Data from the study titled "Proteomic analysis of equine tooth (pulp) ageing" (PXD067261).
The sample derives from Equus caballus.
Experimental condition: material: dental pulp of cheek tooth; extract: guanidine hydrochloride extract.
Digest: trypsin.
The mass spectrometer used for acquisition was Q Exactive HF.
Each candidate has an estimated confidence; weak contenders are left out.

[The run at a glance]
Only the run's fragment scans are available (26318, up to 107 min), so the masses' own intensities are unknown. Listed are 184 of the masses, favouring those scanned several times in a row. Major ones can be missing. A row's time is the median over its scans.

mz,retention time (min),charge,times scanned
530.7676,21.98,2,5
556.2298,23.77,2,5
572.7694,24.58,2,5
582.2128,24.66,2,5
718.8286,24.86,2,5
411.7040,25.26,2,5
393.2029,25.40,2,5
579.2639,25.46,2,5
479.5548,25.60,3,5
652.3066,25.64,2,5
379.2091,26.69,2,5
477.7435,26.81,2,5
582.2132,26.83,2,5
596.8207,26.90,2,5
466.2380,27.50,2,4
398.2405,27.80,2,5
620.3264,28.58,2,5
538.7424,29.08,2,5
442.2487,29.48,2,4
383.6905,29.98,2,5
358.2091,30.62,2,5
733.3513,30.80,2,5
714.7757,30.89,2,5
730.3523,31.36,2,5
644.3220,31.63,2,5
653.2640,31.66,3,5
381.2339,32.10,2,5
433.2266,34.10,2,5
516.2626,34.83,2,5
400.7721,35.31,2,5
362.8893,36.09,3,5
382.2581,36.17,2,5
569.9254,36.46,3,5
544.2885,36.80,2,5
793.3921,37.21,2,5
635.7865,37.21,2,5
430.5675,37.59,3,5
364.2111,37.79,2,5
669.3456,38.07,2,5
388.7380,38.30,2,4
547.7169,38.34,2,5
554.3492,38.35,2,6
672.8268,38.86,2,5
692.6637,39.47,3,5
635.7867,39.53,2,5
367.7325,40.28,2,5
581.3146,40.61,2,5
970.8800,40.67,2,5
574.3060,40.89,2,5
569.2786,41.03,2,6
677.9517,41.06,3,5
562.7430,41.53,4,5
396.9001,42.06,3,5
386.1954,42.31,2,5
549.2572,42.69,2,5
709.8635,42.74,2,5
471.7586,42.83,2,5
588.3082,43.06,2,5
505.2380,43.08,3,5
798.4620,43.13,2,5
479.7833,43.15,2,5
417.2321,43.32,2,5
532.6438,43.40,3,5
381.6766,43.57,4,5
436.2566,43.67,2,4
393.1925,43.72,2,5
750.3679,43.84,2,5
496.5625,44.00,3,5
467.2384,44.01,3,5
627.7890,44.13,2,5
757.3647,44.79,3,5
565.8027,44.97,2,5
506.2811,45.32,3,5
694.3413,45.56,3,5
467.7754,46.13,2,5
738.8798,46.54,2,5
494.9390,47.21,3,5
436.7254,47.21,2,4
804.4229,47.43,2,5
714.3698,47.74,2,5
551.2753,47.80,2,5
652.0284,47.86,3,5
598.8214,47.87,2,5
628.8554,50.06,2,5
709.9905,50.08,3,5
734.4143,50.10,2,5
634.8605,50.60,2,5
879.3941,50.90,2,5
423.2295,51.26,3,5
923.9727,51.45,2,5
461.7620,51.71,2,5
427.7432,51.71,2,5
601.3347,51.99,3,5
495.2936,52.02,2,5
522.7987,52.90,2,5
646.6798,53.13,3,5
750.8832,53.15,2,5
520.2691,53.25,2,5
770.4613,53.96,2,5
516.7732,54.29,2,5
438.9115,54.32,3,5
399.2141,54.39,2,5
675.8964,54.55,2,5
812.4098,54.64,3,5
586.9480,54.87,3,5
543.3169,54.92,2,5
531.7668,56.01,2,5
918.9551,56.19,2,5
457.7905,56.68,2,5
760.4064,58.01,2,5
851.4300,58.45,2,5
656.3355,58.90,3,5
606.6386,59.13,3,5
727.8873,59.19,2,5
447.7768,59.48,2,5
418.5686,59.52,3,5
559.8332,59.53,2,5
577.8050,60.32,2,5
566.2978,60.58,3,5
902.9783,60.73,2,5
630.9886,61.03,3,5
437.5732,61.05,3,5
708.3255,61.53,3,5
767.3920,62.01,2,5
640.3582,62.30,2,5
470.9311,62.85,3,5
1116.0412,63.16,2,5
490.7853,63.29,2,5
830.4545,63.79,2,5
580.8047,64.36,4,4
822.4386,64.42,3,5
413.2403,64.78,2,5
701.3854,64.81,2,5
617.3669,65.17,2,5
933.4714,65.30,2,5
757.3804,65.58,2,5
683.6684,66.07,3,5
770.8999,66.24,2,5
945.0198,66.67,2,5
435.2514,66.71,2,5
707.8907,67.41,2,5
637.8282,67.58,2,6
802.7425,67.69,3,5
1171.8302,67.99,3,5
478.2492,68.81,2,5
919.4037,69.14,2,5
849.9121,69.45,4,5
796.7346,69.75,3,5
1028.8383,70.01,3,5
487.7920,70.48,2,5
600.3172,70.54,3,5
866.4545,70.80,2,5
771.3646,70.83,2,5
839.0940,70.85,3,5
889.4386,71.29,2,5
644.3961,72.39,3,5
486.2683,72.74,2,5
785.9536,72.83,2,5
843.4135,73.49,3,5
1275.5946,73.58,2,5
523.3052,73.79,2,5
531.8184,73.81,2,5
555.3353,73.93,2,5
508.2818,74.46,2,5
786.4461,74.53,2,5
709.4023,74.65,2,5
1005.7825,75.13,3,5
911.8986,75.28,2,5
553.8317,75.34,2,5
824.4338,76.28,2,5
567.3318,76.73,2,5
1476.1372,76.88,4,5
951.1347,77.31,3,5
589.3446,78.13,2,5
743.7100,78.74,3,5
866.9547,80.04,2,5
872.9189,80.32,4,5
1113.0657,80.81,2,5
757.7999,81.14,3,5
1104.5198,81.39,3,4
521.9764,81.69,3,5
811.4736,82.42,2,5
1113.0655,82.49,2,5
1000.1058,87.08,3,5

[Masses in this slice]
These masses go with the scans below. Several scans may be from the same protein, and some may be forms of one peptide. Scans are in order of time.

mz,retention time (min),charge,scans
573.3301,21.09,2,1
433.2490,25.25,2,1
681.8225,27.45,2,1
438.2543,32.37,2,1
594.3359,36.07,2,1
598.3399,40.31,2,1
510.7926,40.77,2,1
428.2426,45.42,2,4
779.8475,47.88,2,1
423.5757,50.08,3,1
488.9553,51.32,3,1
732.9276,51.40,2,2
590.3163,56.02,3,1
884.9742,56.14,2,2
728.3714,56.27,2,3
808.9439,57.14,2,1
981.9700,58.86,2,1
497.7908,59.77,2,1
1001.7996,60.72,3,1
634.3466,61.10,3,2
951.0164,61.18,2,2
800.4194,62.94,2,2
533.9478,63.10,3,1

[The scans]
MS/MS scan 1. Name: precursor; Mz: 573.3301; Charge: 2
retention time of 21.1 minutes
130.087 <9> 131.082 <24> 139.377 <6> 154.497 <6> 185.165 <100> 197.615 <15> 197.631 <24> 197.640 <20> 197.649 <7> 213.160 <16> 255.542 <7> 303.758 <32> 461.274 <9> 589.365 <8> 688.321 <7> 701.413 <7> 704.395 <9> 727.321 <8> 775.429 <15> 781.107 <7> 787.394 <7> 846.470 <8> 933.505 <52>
Peak labels:
* 461.274 = y4
* 589.365 = y5
* 704.395 = y6
* 775.429 = y7
* 846.470 = y8
* 933.505 = y9
* 213.160 = b2
* 130.087 = y1-17
* 185.165 = a2
Candidates, best first:
  VLSAADKTNVK [0.99]
Protein: Hemoglobin subunit alpha (HBA, P01958) (or a close relative)

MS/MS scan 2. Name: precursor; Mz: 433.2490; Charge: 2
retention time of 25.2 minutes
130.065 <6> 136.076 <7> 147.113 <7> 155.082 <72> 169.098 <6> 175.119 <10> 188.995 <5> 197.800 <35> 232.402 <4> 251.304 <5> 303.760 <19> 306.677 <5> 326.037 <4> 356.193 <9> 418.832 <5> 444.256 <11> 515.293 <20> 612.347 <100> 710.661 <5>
Peak labels:
* 175.119 = y1
* 444.256 = y4
* 515.293 = y5
* 612.347 = y6
* 306.677 = y6^2
* 155.082 = b2
* 356.193 = y3-17
* 169.098 = internal PA
Candidates, best first:
  GPVPAAPTR [0.99]
Protein: Periaxin (PRX, A0A3Q2I4C1)

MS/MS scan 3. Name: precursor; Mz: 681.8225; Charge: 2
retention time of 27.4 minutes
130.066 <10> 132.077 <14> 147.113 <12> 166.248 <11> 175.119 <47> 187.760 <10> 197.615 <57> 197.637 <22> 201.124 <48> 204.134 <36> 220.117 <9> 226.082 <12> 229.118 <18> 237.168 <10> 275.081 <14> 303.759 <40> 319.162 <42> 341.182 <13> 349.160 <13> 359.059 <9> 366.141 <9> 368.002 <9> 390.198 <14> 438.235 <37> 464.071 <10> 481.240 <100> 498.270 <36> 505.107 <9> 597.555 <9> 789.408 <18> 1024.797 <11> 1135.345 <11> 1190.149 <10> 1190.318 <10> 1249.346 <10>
Peak labels: no assignments
Candidates, best first: no peptide assigned

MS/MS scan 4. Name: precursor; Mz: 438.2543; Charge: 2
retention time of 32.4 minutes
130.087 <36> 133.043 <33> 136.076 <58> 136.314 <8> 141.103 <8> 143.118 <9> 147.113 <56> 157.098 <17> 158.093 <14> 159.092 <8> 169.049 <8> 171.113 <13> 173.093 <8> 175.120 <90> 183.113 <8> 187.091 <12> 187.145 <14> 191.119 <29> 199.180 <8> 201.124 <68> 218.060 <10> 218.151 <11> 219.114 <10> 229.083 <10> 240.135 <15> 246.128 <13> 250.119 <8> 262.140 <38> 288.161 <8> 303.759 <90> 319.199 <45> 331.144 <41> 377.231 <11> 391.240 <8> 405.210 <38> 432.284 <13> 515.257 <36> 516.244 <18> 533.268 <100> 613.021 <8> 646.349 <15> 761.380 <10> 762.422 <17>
Peak labels:
* 147.113 = y1
* 218.151 = y2
* 319.199 = y3
* 432.284 = y4
* 762.422 = y7
* 171.113 = b2
* 331.144 = b3
* 130.087 = y1-17
* 201.124 = y2-17
* 143.118 = a2
* 133.043 = imm(C(cam))
Candidates, best first:
  IGC[Carbamidomethyl]IITAK [0.99]
Protein: Aminoacyl tRNA synthetase complex interacting multifunctional protein 1 (AIMP1, A0A9L0SAW2)

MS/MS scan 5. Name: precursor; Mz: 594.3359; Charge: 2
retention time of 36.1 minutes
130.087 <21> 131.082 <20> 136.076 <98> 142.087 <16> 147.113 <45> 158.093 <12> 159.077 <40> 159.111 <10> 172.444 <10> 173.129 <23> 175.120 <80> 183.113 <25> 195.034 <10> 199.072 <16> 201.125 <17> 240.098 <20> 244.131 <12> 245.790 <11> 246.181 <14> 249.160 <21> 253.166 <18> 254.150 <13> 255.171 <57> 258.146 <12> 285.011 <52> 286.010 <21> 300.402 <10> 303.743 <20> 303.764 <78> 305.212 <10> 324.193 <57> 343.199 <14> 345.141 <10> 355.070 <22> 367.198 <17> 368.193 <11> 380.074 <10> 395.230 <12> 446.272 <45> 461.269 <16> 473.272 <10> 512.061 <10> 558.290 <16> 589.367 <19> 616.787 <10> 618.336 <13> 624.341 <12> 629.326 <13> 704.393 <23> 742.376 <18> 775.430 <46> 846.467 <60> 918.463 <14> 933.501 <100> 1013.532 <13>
Against scan 1, the neutral mass is about 42.01 Da heavier. Shared peaks include scan 1's y4, y5, y6, y7, y8 and y9. Shifted by that mass: scan 1's b2 to 255.171.
Peak labels:
* 147.113 = y1
* 246.181 = y2
* 461.269 = y4
* 589.367 = y5
* 704.393 = y6
* 775.430 = y7
* 846.467 = y8
* 933.501 = y9
* 142.087 = b1
* 255.171 = b2
* 130.087 = y1-17
* 343.199 = y3-17
* 324.193 = b3-18
* 395.230 = b4-18
* 345.141 = internal SAAD
Candidates, best first:
  [Acetyl]-VLSAADKTNVK [0.99]
Protein: Hemoglobin subunit alpha (HBA, P01958) (or a close relative)

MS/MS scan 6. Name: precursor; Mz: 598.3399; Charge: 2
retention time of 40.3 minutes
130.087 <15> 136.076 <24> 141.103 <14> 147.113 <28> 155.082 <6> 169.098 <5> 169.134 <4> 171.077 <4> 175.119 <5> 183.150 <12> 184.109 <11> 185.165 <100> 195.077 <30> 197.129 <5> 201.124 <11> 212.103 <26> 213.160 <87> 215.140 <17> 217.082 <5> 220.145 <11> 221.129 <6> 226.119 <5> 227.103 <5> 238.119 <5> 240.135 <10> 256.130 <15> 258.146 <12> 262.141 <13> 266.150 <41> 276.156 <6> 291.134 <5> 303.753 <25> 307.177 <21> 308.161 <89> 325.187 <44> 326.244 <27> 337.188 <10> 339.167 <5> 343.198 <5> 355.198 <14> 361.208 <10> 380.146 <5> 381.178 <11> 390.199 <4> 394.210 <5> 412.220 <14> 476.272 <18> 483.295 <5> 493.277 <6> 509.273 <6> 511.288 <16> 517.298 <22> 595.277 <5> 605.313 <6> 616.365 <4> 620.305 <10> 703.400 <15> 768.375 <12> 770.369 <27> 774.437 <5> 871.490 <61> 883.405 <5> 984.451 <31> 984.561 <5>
Peak labels:
* 147.113 = y1
* 262.141 = y2
* 361.208 = y3
* 517.298 = y5
* 616.365 = y6
* 703.400 = y7
* 774.437 = y8
* 871.490 = y9
* 212.103 = b2
* 325.187 = b3
* 493.277 = b5
* 130.087 = y1-17
* 343.198 = y3-18
* 195.077 = b2-17
* 307.177 = b3-18
* 308.161 = b3-17
* 184.109 = a2
* 238.119 = internal PAS-18
* 240.135 = internal ASV-18
* 256.130 = internal PAS
* 258.146 = internal ASV
* 355.198 = internal PASV
* 412.220 = internal PASVG
* 511.288 = internal PASVGV
Candidates, best first:
  NPLPASVGVVDK [0.99]
Protein: SERPINE1 mRNA binding protein 1 (SERBP1, A0A9L0T4W1)
Probably mixed in: VITDYESLEK [z=2] - b2 213.160, y2 276.156, y4 476.272, y5 605.313, y6 768.375, y7 883.405, y8 984.451

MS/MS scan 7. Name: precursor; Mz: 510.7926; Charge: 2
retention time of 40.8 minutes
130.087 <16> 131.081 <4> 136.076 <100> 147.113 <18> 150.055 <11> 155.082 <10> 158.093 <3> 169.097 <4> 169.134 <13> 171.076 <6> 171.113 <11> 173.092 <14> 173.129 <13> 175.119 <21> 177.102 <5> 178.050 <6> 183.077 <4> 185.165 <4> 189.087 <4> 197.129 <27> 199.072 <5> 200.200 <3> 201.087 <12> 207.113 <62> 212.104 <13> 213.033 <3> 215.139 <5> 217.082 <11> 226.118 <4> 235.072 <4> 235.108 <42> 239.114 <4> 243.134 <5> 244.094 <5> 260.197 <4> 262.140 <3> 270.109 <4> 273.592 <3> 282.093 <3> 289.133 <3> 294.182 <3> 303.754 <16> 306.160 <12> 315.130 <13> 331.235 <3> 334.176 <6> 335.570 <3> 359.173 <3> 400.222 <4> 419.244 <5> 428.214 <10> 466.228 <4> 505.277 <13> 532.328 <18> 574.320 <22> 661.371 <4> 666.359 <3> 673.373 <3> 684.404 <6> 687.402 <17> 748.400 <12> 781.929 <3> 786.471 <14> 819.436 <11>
Peak labels:
* 147.113 = y1
* 260.197 = y2
* 331.235 = y3
* 574.320 = y6
* 687.402 = y7
* 786.471 = y8
* 235.108 = b2
* 334.176 = b3
* 130.087 = y1-17
* 207.113 = a2
* 171.113 = internal LG
* 173.092 = internal EA-28
* 183.077 = internal EA-18
* 201.087 = internal EA
* 244.094 = internal GGE
* 315.130 = internal GGEA
* 136.076 = imm(Y)
Candidates, best first:
  AYVLGGEALK [0.99]
Protein: Glycerol-3-phosphate phosphatase (PGP, F6ZBD7)

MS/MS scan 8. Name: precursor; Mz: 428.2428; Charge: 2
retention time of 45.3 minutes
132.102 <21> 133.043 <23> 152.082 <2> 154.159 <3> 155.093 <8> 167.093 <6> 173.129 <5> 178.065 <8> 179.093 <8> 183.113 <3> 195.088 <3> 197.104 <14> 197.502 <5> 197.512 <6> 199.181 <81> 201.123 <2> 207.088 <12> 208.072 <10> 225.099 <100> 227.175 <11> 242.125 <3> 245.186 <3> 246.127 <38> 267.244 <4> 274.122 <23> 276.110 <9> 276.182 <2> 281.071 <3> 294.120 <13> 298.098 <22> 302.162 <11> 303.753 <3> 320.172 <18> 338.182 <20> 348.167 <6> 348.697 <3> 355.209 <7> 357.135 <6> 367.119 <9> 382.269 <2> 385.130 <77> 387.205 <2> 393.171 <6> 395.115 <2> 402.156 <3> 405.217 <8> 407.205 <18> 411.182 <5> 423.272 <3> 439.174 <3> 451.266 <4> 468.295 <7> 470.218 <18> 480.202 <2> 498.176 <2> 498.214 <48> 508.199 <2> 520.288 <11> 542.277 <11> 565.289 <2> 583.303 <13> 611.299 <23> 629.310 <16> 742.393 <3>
Peak labels:
* 132.102 = y1
* 245.186 = y2
* 405.217 = y3
* 542.277 = y4
* 629.310 = y5
* 742.393 = y6
* 227.175 = b2
* 451.266 = b4
* 611.299 = b5
* 387.205 = y3-18
* 199.181 = a2
* 423.272 = a4
* 583.303 = a5
* 320.172 = internal LSH-18
* 338.182 = internal LSH
* 367.119 = internal SHC[Carbamidomethyl]-18
* 385.130 = internal SHC[Carbamidomethyl]
* 411.182 = internal HC[Carbamidomethyl]L
* 498.214 = internal LSHC[Carbamidomethyl]
* 133.043 = imm(C(cam))
Candidates, best first:
  LLSHC[Carbamidomethyl]LL [0.90]
Protein: Hemoglobin subunit alpha (HBA, P01958) (or a close relative)

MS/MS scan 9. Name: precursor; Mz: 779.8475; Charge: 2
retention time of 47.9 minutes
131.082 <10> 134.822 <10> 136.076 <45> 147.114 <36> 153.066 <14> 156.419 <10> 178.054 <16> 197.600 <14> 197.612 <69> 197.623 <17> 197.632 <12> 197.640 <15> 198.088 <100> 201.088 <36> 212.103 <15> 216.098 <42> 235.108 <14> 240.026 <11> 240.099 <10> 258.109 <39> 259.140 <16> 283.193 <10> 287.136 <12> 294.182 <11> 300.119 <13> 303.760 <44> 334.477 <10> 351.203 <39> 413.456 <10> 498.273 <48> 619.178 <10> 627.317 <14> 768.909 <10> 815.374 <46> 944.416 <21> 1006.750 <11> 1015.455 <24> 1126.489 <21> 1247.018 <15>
Peak labels:
* 147.114 = y1
* 294.182 = y2
* 351.203 = y3
* 498.273 = y4
* 627.317 = y5
* 815.374 = y7
* 944.416 = y8
* 1015.455 = y9
* 216.098 = b3
* 287.136 = b4
* 1126.489 = y10-17
* 198.088 = b3-18
* 131.082 = a2
* 259.140 = a4
* 201.088 = internal AE
* 240.099 = internal EQ-18
* 258.109 = internal EQ
Candidates, best first:
  ASGAEQAEGMEFGFK [0.99]
Protein: Periaxin (PRX, A0A3Q2I4C1)

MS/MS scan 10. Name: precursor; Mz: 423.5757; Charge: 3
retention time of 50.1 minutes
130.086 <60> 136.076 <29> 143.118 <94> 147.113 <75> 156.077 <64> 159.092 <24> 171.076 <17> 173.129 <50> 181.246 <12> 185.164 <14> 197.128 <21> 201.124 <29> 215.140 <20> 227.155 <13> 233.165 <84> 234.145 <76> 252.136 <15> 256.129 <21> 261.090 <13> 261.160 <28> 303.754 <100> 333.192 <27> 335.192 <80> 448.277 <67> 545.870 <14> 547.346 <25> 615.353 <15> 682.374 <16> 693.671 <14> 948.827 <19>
Peak labels:
* 147.113 = y1
* 234.145 = y2
* 335.192 = y3
* 448.277 = y4
* 547.346 = y5
* 261.160 = b2
* 130.086 = y1-17
* 233.165 = a2
* 173.129 = internal LS-28
* 197.128 = internal LT-18
* 201.124 = internal LS
* 215.140 = internal LT
Candidates, best first:
  FLSSVSTVLTSK [0.99]
Protein: Hemoglobin subunit alpha (HBA, P01958) (or a close relative)

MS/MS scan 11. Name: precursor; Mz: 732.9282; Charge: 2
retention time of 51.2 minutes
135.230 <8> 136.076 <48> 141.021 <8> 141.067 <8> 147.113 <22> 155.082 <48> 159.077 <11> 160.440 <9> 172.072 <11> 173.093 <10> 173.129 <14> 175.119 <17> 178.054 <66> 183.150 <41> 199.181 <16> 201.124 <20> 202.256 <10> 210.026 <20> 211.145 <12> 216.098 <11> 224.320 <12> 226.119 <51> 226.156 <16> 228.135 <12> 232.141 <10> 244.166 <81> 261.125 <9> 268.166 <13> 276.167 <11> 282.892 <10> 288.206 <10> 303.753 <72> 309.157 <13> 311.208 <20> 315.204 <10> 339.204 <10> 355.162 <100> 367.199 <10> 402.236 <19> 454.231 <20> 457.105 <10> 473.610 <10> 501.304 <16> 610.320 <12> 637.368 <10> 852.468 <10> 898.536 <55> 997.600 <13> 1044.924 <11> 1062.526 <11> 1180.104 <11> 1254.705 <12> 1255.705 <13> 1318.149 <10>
Peak labels:
* 147.113 = y1
* 244.166 = y2
* 315.204 = y3
* 402.236 = y4
* 501.304 = y5
* 898.536 = y9
* 997.600 = y10
* 1254.705 = y13
* 211.145 = b2
* 268.166 = b3
* 339.204 = b4
* 226.156 = y2-18
* 183.150 = a2
* 311.208 = a4
* 226.119 = internal PGA
* 355.162 = internal PGAE
* 454.231 = internal PGAEV
* 1255.705 = y13+i
Candidates, best first:
  LPGAEVGVLQVSAPK [0.99]
Protein: Periaxin (PRX, A0A3Q2I4C1)

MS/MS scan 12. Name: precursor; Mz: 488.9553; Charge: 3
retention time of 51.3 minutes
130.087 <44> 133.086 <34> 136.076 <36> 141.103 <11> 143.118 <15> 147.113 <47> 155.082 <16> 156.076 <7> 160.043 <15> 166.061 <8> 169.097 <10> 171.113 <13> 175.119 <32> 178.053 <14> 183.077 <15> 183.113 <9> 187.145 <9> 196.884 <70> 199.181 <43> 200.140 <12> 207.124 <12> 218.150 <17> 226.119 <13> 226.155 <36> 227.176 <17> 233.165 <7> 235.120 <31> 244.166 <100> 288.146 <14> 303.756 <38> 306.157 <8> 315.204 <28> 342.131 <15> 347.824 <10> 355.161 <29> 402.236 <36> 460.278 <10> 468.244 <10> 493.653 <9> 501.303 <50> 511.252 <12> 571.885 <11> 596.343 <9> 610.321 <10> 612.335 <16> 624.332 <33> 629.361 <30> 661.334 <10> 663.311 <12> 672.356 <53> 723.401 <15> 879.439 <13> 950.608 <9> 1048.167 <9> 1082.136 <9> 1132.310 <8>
The same neutral mass as scan 11, in a different charge state and at about the same time. Recurring here: scan 11's y1, y2, y3, y4 and y5.
Peak labels:
* 147.113 = y1
* 244.166 = y2
* 315.204 = y3
* 402.236 = y4
* 501.303 = y5
* 629.361 = y6
* 468.244 = b5
* 624.332 = b7
* 723.401 = b8
* 130.087 = y1-17
* 226.155 = y2-18
* 612.335 = y6-17
* 596.343 = a7
* 226.119 = internal PGA
* 355.161 = internal PGAE
* 511.252 = internal PGAEVG
Candidates, best first:
  LPGAEVGVLQVSAPK [0.98]
Protein: Periaxin (PRX, A0A3Q2I4C1)

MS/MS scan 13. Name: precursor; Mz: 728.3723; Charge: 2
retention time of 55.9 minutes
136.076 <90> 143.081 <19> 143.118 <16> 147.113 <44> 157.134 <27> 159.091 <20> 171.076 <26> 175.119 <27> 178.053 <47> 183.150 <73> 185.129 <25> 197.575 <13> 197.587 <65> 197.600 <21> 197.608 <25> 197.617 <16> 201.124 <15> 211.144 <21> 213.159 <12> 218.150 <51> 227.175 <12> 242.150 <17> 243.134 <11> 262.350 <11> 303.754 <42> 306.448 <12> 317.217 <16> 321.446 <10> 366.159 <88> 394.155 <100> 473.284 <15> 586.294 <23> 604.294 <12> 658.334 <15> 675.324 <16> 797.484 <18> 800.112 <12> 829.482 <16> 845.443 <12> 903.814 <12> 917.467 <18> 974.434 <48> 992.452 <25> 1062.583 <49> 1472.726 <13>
Peak labels:
* 147.113 = y1
* 218.150 = y2
* 317.217 = y3
* 1062.583 = y10
* 394.155 = b3
* 604.294 = b5
* 675.324 = b6
* 992.452 = b9
* 201.124 = y2-17
* 974.434 = b9-18
* 366.159 = a3
Candidates, best first:
  C[Pyro-carbamidomethyl]LHPLASETFVAK [0.70]
Protein: Four and a half LIM domains protein 1 (FHL1, A0A9L0R1E1), if the peptide is right

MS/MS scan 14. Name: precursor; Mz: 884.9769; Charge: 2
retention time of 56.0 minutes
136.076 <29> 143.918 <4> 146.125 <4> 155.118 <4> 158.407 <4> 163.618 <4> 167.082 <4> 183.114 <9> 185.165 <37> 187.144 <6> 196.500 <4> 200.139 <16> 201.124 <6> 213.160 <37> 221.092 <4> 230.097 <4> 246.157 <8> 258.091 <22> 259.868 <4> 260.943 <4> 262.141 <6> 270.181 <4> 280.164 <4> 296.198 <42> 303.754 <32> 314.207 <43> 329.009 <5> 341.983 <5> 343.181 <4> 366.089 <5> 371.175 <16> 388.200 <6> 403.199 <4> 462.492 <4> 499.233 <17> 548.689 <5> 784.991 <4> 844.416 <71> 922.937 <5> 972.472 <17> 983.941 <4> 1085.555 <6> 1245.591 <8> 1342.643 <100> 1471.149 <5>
Peak labels:
* 246.157 = y2
* 844.416 = y8
* 972.472 = y9
* 1085.555 = y10
* 1245.591 = y11
* 1342.643 = y12
* 213.160 = b2
* 314.207 = b3
* 296.198 = b3-18
* 185.165 = a2
* 183.114 = internal VT-18
* 201.124 = internal VT
* 230.097 = internal PC[Carbamidomethyl]-28
* 258.091 = internal PC[Carbamidomethyl]
* 371.175 = internal LPC[Carbamidomethyl]
* 499.233 = internal PC[Carbamidomethyl]LQ
Candidates, best first:
  LVTLPC[Carbamidomethyl]LQPEVGSEAR [0.90]
Protein: Periaxin (PRX, A0A3Q2I4C1)

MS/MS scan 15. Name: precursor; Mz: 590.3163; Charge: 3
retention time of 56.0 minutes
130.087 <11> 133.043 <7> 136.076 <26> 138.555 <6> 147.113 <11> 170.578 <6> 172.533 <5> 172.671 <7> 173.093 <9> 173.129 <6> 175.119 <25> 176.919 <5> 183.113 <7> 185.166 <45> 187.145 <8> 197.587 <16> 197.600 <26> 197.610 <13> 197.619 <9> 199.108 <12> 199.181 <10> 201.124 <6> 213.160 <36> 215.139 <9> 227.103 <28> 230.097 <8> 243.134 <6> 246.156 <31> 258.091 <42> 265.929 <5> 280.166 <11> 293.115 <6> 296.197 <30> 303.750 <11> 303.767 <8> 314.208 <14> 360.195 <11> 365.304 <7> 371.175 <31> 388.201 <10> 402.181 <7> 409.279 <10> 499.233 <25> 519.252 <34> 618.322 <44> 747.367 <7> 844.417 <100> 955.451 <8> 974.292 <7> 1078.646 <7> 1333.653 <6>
The same neutral mass as scan 14, at another charge and at about the same time. Recurring here: that scan's b2, b3, y2 and y8.
Peak labels:
* 175.119 = y1
* 246.156 = y2
* 519.252 = y5
* 618.322 = y6
* 747.367 = y7
* 844.417 = y8
* 213.160 = b2
* 314.208 = b3
* 955.451 = y9-17
* 296.197 = b3-18
* 409.279 = b4-18
* 185.166 = a2
* 173.129 = internal VT-28
* 183.113 = internal VT-18
* 187.145 = internal TL-28
* 199.108 = internal PE-28
* 201.124 = internal VT
* 215.139 = internal TL
* 227.103 = internal PE
* 230.097 = internal PC[Carbamidomethyl]-28
* 258.091 = internal PC[Carbamidomethyl]
* 371.175 = internal LPC[Carbamidomethyl]
* 402.181 = internal C[Carbamidomethyl]LQ
* 499.233 = internal PC[Carbamidomethyl]LQ
* 133.043 = imm(C(cam))
Candidates, best first:
  LVTLPC[Carbamidomethyl]LQPEVGSEAR [0.99]
Protein: Periaxin (PRX, A0A3Q2I4C1)

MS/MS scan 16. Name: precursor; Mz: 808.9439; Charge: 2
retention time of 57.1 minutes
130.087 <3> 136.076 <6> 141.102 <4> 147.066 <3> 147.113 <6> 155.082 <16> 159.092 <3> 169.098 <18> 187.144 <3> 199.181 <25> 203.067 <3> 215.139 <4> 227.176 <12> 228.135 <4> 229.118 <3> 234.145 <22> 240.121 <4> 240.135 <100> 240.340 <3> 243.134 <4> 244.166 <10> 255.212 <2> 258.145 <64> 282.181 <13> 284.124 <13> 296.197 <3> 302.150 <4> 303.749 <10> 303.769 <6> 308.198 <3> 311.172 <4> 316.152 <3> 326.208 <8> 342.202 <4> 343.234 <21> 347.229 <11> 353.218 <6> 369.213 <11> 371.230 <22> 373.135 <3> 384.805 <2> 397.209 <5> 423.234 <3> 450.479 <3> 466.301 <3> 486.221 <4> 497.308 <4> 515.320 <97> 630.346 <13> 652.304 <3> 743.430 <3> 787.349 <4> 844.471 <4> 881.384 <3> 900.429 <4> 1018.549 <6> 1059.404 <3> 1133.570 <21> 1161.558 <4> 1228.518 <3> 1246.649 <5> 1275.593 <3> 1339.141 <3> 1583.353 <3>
Peak labels:
* 147.113 = y1
* 234.145 = y2
* 347.229 = y3
* 515.320 = y5
* 630.346 = y6
* 743.430 = y7
* 844.471 = y8
* 1018.549 = y10
* 1133.570 = y11
* 1246.649 = y12
* 258.145 = b3
* 371.230 = b4
* 130.087 = y1-17
* 497.308 = y5-18
* 240.135 = b3-18
* 353.218 = b4-18
* 466.301 = b5-18
* 343.234 = a4
* 141.102 = internal PA-28
* 169.098 = internal PA
* 187.144 = internal TI-28
* 199.181 = internal LL-28
* 203.067 = internal DS
* 215.139 = internal TI
* 227.176 = internal LL
* 229.118 = internal ID
* 282.181 = internal PAI
* 284.124 = internal DPA
* 316.152 = internal IDS
* 342.202 = internal LID
* 369.213 = internal PAIS
* 397.209 = internal IDPA
Candidates, best first:
  GSLLIDSSTIDPAISK [0.99]
Protein: 3-hydroxyisobutyrate dehydrogenase (HIBADH, F6XXT9)

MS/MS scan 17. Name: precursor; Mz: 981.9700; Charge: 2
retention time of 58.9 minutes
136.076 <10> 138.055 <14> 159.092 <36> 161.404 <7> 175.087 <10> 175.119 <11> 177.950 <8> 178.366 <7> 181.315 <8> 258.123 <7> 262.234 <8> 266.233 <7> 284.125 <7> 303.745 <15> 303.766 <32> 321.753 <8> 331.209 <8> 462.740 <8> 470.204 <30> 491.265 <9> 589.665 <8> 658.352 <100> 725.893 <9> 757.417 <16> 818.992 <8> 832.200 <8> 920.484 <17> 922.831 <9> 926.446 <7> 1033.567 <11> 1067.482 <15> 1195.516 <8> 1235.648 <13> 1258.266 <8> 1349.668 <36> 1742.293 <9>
Peak labels:
* 175.119 = y1
* 331.209 = y3
* 658.352 = y6
* 757.417 = y7
* 920.484 = y8
* 1033.567 = y9
* 1349.668 = y12
* 258.123 = internal AW
* 284.125 = internal DPA
* 470.204 = internal DPAW
* 136.076 = imm(Y)
* 159.092 = imm(W)
Candidates, best first:
  GSDPAWDNSLYVPTEVGR [0.90]
Protein: Nucleoporin NUP188 (NUP188, A0A9L0RLN4)

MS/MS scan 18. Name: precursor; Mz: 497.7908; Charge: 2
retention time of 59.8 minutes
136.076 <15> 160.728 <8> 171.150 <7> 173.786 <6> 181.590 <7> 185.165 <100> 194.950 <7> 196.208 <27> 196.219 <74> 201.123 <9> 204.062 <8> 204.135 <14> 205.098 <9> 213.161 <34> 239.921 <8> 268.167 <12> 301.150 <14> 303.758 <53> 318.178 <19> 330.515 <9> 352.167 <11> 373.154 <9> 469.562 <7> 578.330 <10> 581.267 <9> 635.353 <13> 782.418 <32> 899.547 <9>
Peak labels:
* 204.135 = y2
* 318.178 = y3
* 578.330 = y5
* 635.353 = y6
* 782.418 = y7
* 213.161 = b2
* 301.150 = y3-17
* 185.165 = a2
* 205.098 = internal FG
* 352.167 = internal FGF
Candidates, best first:
  LVFGFLNGK [0.99]
Protein: Purine nucleoside phosphorylase (LOC100072592, A0A9L0SGN6)

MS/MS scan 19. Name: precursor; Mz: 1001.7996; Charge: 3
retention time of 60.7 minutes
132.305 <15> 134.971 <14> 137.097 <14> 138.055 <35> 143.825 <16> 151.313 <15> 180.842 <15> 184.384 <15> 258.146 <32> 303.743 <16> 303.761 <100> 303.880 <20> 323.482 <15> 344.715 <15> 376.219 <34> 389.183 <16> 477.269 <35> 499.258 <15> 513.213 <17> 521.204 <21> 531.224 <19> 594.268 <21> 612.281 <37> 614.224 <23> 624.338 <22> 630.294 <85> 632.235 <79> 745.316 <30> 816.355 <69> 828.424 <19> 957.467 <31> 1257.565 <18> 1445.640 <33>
Peak labels:
* 376.219 = y3
* 477.269 = y4
* 624.338 = y5
* 828.424 = y7
* 957.467 = y8
* 1257.565 = y11
* 531.224 = b6
* 630.294 = b7
* 1445.640 = b15
* 258.146 = y2-17
* 513.213 = b6-18
* 612.281 = b7-18
* 389.183 = internal M[Oxidation]QL
* 632.235 = internal PGDSM[Oxidation]Q
Candidates, best first:
  MGPSSAVPGDSM[Oxidation]QLAITSGNEEGFFTTQK [0.90]
Protein: Fibulin-1 (FBLN1, A0A5F5PHD4)

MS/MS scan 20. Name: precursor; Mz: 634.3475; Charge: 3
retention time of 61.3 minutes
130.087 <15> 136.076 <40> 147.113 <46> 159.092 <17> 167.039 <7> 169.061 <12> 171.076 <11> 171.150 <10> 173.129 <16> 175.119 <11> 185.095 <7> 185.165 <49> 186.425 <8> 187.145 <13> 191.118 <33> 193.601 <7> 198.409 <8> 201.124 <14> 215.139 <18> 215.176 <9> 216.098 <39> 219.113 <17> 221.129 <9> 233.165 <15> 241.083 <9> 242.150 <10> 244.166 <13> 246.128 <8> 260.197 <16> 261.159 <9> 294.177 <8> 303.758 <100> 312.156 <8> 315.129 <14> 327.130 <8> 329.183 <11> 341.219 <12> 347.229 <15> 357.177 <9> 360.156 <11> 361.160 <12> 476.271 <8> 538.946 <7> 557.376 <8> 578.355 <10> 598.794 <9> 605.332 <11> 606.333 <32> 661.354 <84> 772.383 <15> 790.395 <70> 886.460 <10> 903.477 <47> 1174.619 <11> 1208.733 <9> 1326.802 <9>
Peak labels:
* 147.113 = y1
* 260.197 = y2
* 347.229 = y3
* 476.271 = y4
* 661.354 = y6
* 790.395 = y7
* 903.477 = y8
* 341.219 = b3
* 130.087 = y1-17
* 772.383 = y7-18
* 886.460 = y8-17
* 185.165 = a2
* 315.129 = internal EGQ
* 329.183 = internal LQS
* 357.177 = internal QLD
Candidates, best first:
  VLQSQLDTLLEGQESIK [0.99]
Protein: Tripartite motif-containing protein 2 (TRIM2, A0A3Q2LI79)

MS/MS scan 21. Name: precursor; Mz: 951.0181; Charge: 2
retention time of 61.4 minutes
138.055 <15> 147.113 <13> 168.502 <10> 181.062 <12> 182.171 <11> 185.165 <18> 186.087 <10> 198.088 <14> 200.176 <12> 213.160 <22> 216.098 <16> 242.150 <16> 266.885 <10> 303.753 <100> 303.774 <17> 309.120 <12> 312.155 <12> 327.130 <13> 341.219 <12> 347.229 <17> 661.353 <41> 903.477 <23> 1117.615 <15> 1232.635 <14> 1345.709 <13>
The same neutral mass as scan 20, at another charge and at about the same time. Shared peaks include that scan's b3, y1, y3, y6 and y8.
Peak labels:
* 147.113 = y1
* 347.229 = y3
* 661.353 = y6
* 903.477 = y8
* 1117.615 = y10
* 1232.635 = y11
* 213.160 = b2
* 341.219 = b3
* 185.165 = a2
* 186.087 = internal GQ
* 198.088 = internal QS-18
* 216.098 = internal QS
* 242.150 = internal LQ
Candidates, best first:
  VLQSQLDTLLEGQESIK [0.99]
Protein: Tripartite motif-containing protein 2 (TRIM2, A0A3Q2LI79)

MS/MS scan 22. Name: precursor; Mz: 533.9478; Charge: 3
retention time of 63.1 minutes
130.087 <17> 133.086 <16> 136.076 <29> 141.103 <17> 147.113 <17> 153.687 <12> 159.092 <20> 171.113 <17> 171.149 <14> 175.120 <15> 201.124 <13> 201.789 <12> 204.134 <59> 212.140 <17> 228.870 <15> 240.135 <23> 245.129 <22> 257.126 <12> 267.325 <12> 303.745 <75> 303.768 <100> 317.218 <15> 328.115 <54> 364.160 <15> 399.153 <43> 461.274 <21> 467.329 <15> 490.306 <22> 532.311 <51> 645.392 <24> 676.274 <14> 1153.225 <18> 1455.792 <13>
Peak labels:
* 147.113 = y1
* 204.134 = y2
* 317.218 = y3
* 461.274 = y5
* 532.311 = y6
* 645.392 = y7
* 130.087 = y1-17
* 240.135 = b3-18
* 328.115 = internal PDD
* 399.153 = internal PDDA
Candidates, best first:
  GTVPDDAVEALAGSLGK [0.90]
Protein: Calpastatin (CAST, A0A3Q2LD09)

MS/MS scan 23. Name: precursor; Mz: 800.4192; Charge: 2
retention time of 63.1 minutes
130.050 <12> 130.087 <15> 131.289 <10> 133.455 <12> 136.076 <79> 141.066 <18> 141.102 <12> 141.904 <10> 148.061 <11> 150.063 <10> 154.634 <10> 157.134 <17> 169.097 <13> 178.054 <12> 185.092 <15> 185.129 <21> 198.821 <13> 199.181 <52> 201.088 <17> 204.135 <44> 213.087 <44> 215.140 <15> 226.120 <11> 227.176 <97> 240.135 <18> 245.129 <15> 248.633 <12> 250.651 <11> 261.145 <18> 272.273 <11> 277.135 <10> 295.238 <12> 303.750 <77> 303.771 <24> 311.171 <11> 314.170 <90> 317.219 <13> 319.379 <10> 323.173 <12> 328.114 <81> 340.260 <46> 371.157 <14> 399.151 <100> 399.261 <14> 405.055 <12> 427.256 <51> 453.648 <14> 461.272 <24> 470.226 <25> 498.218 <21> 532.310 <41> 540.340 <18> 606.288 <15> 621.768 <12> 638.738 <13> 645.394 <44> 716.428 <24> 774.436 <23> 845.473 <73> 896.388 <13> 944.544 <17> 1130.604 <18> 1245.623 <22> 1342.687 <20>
The same neutral mass as scan 22, at another charge and at about the same time. Shared peaks include scan 22's y2, y3, y5, y6 and y7.
Peak labels:
* 204.135 = y2
* 317.219 = y3
* 461.272 = y5
* 532.310 = y6
* 645.394 = y7
* 716.428 = y8
* 845.473 = y9
* 944.544 = y10
* 1130.604 = y12
* 1245.623 = y13
* 1342.687 = y14
* 470.226 = b5
* 130.087 = y1-17
* 141.066 = b2-18
* 240.135 = b3-18
* 314.170 = internal EAL
* 328.114 = internal PDD
* 399.151 = internal PDDA
* 498.218 = internal PDDAV
Candidates, best first:
  GTVPDDAVEALAGSLGK [0.99]
Protein: Calpastatin (CAST, A0A3Q2LD09)

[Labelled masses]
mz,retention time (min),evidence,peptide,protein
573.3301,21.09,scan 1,VLSAADKTNVK,HBA (or a close relative)
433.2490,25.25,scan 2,GPVPAAPTR,PRX
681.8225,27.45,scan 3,no label,-
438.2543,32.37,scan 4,IGC[Carbamidomethyl]IITAK,AIMP1
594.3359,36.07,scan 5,[Acetyl]-VLSAADKTNVK,HBA (or a close relative)
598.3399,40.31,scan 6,NPLPASVGVVDK,SERBP1
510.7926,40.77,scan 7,AYVLGGEALK,PGP
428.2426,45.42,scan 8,LLSHC[Carbamidomethyl]LL,HBA (or a close relative)
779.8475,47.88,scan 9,ASGAEQAEGMEFGFK,PRX
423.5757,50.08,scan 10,FLSSVSTVLTSK,HBA (or a close relative)
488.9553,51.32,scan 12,LPGAEVGVLQVSAPK,PRX
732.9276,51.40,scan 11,LPGAEVGVLQVSAPK,PRX
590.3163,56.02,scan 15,LVTLPC[Carbamidomethyl]LQPEVGSEAR,PRX
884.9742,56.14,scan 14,LVTLPC[Carbamidomethyl]LQPEVGSEAR,PRX
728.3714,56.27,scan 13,C[Pyro-carbamidomethyl]LHPLASETFVAK (uncertain),"FHL1, if the peptide is right"
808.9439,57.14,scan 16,GSLLIDSSTIDPAISK,HIBADH
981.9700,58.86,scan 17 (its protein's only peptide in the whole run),GSDPAWDNSLYVPTEVGR,NUP188 (rests on one peptide)
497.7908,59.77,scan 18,LVFGFLNGK,Purine nucleoside phosphorylase (A0A9L0SGN6)
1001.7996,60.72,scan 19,MGPSSAVPGDSM[Oxidation]QLAITSGNEEGFFTTQK,FBLN1
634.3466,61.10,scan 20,VLQSQLDTLLEGQESIK,TRIM2
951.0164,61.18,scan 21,VLQSQLDTLLEGQESIK,TRIM2
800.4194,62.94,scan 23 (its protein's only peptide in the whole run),GTVPDDAVEALAGSLGK,CAST (rests on one peptide)
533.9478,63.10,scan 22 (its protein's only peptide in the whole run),GTVPDDAVEALAGSLGK,CAST (rests on one peptide)

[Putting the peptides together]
- Scans 1, 5, 8 and 10: 3 peptides of Hemoglobin subunit alpha (HBA, P01958). These scans cover residues 2-12, 101-107 and 129-140 of its 142 residues.
- Scans 2, 9, 11, 12, 14 and 15: 4 peptides of Periaxin (PRX, A0A3Q2I4C1). These scans cover residues 178-186, 242-256, 746-760 and 791-806 of its 1417 residues.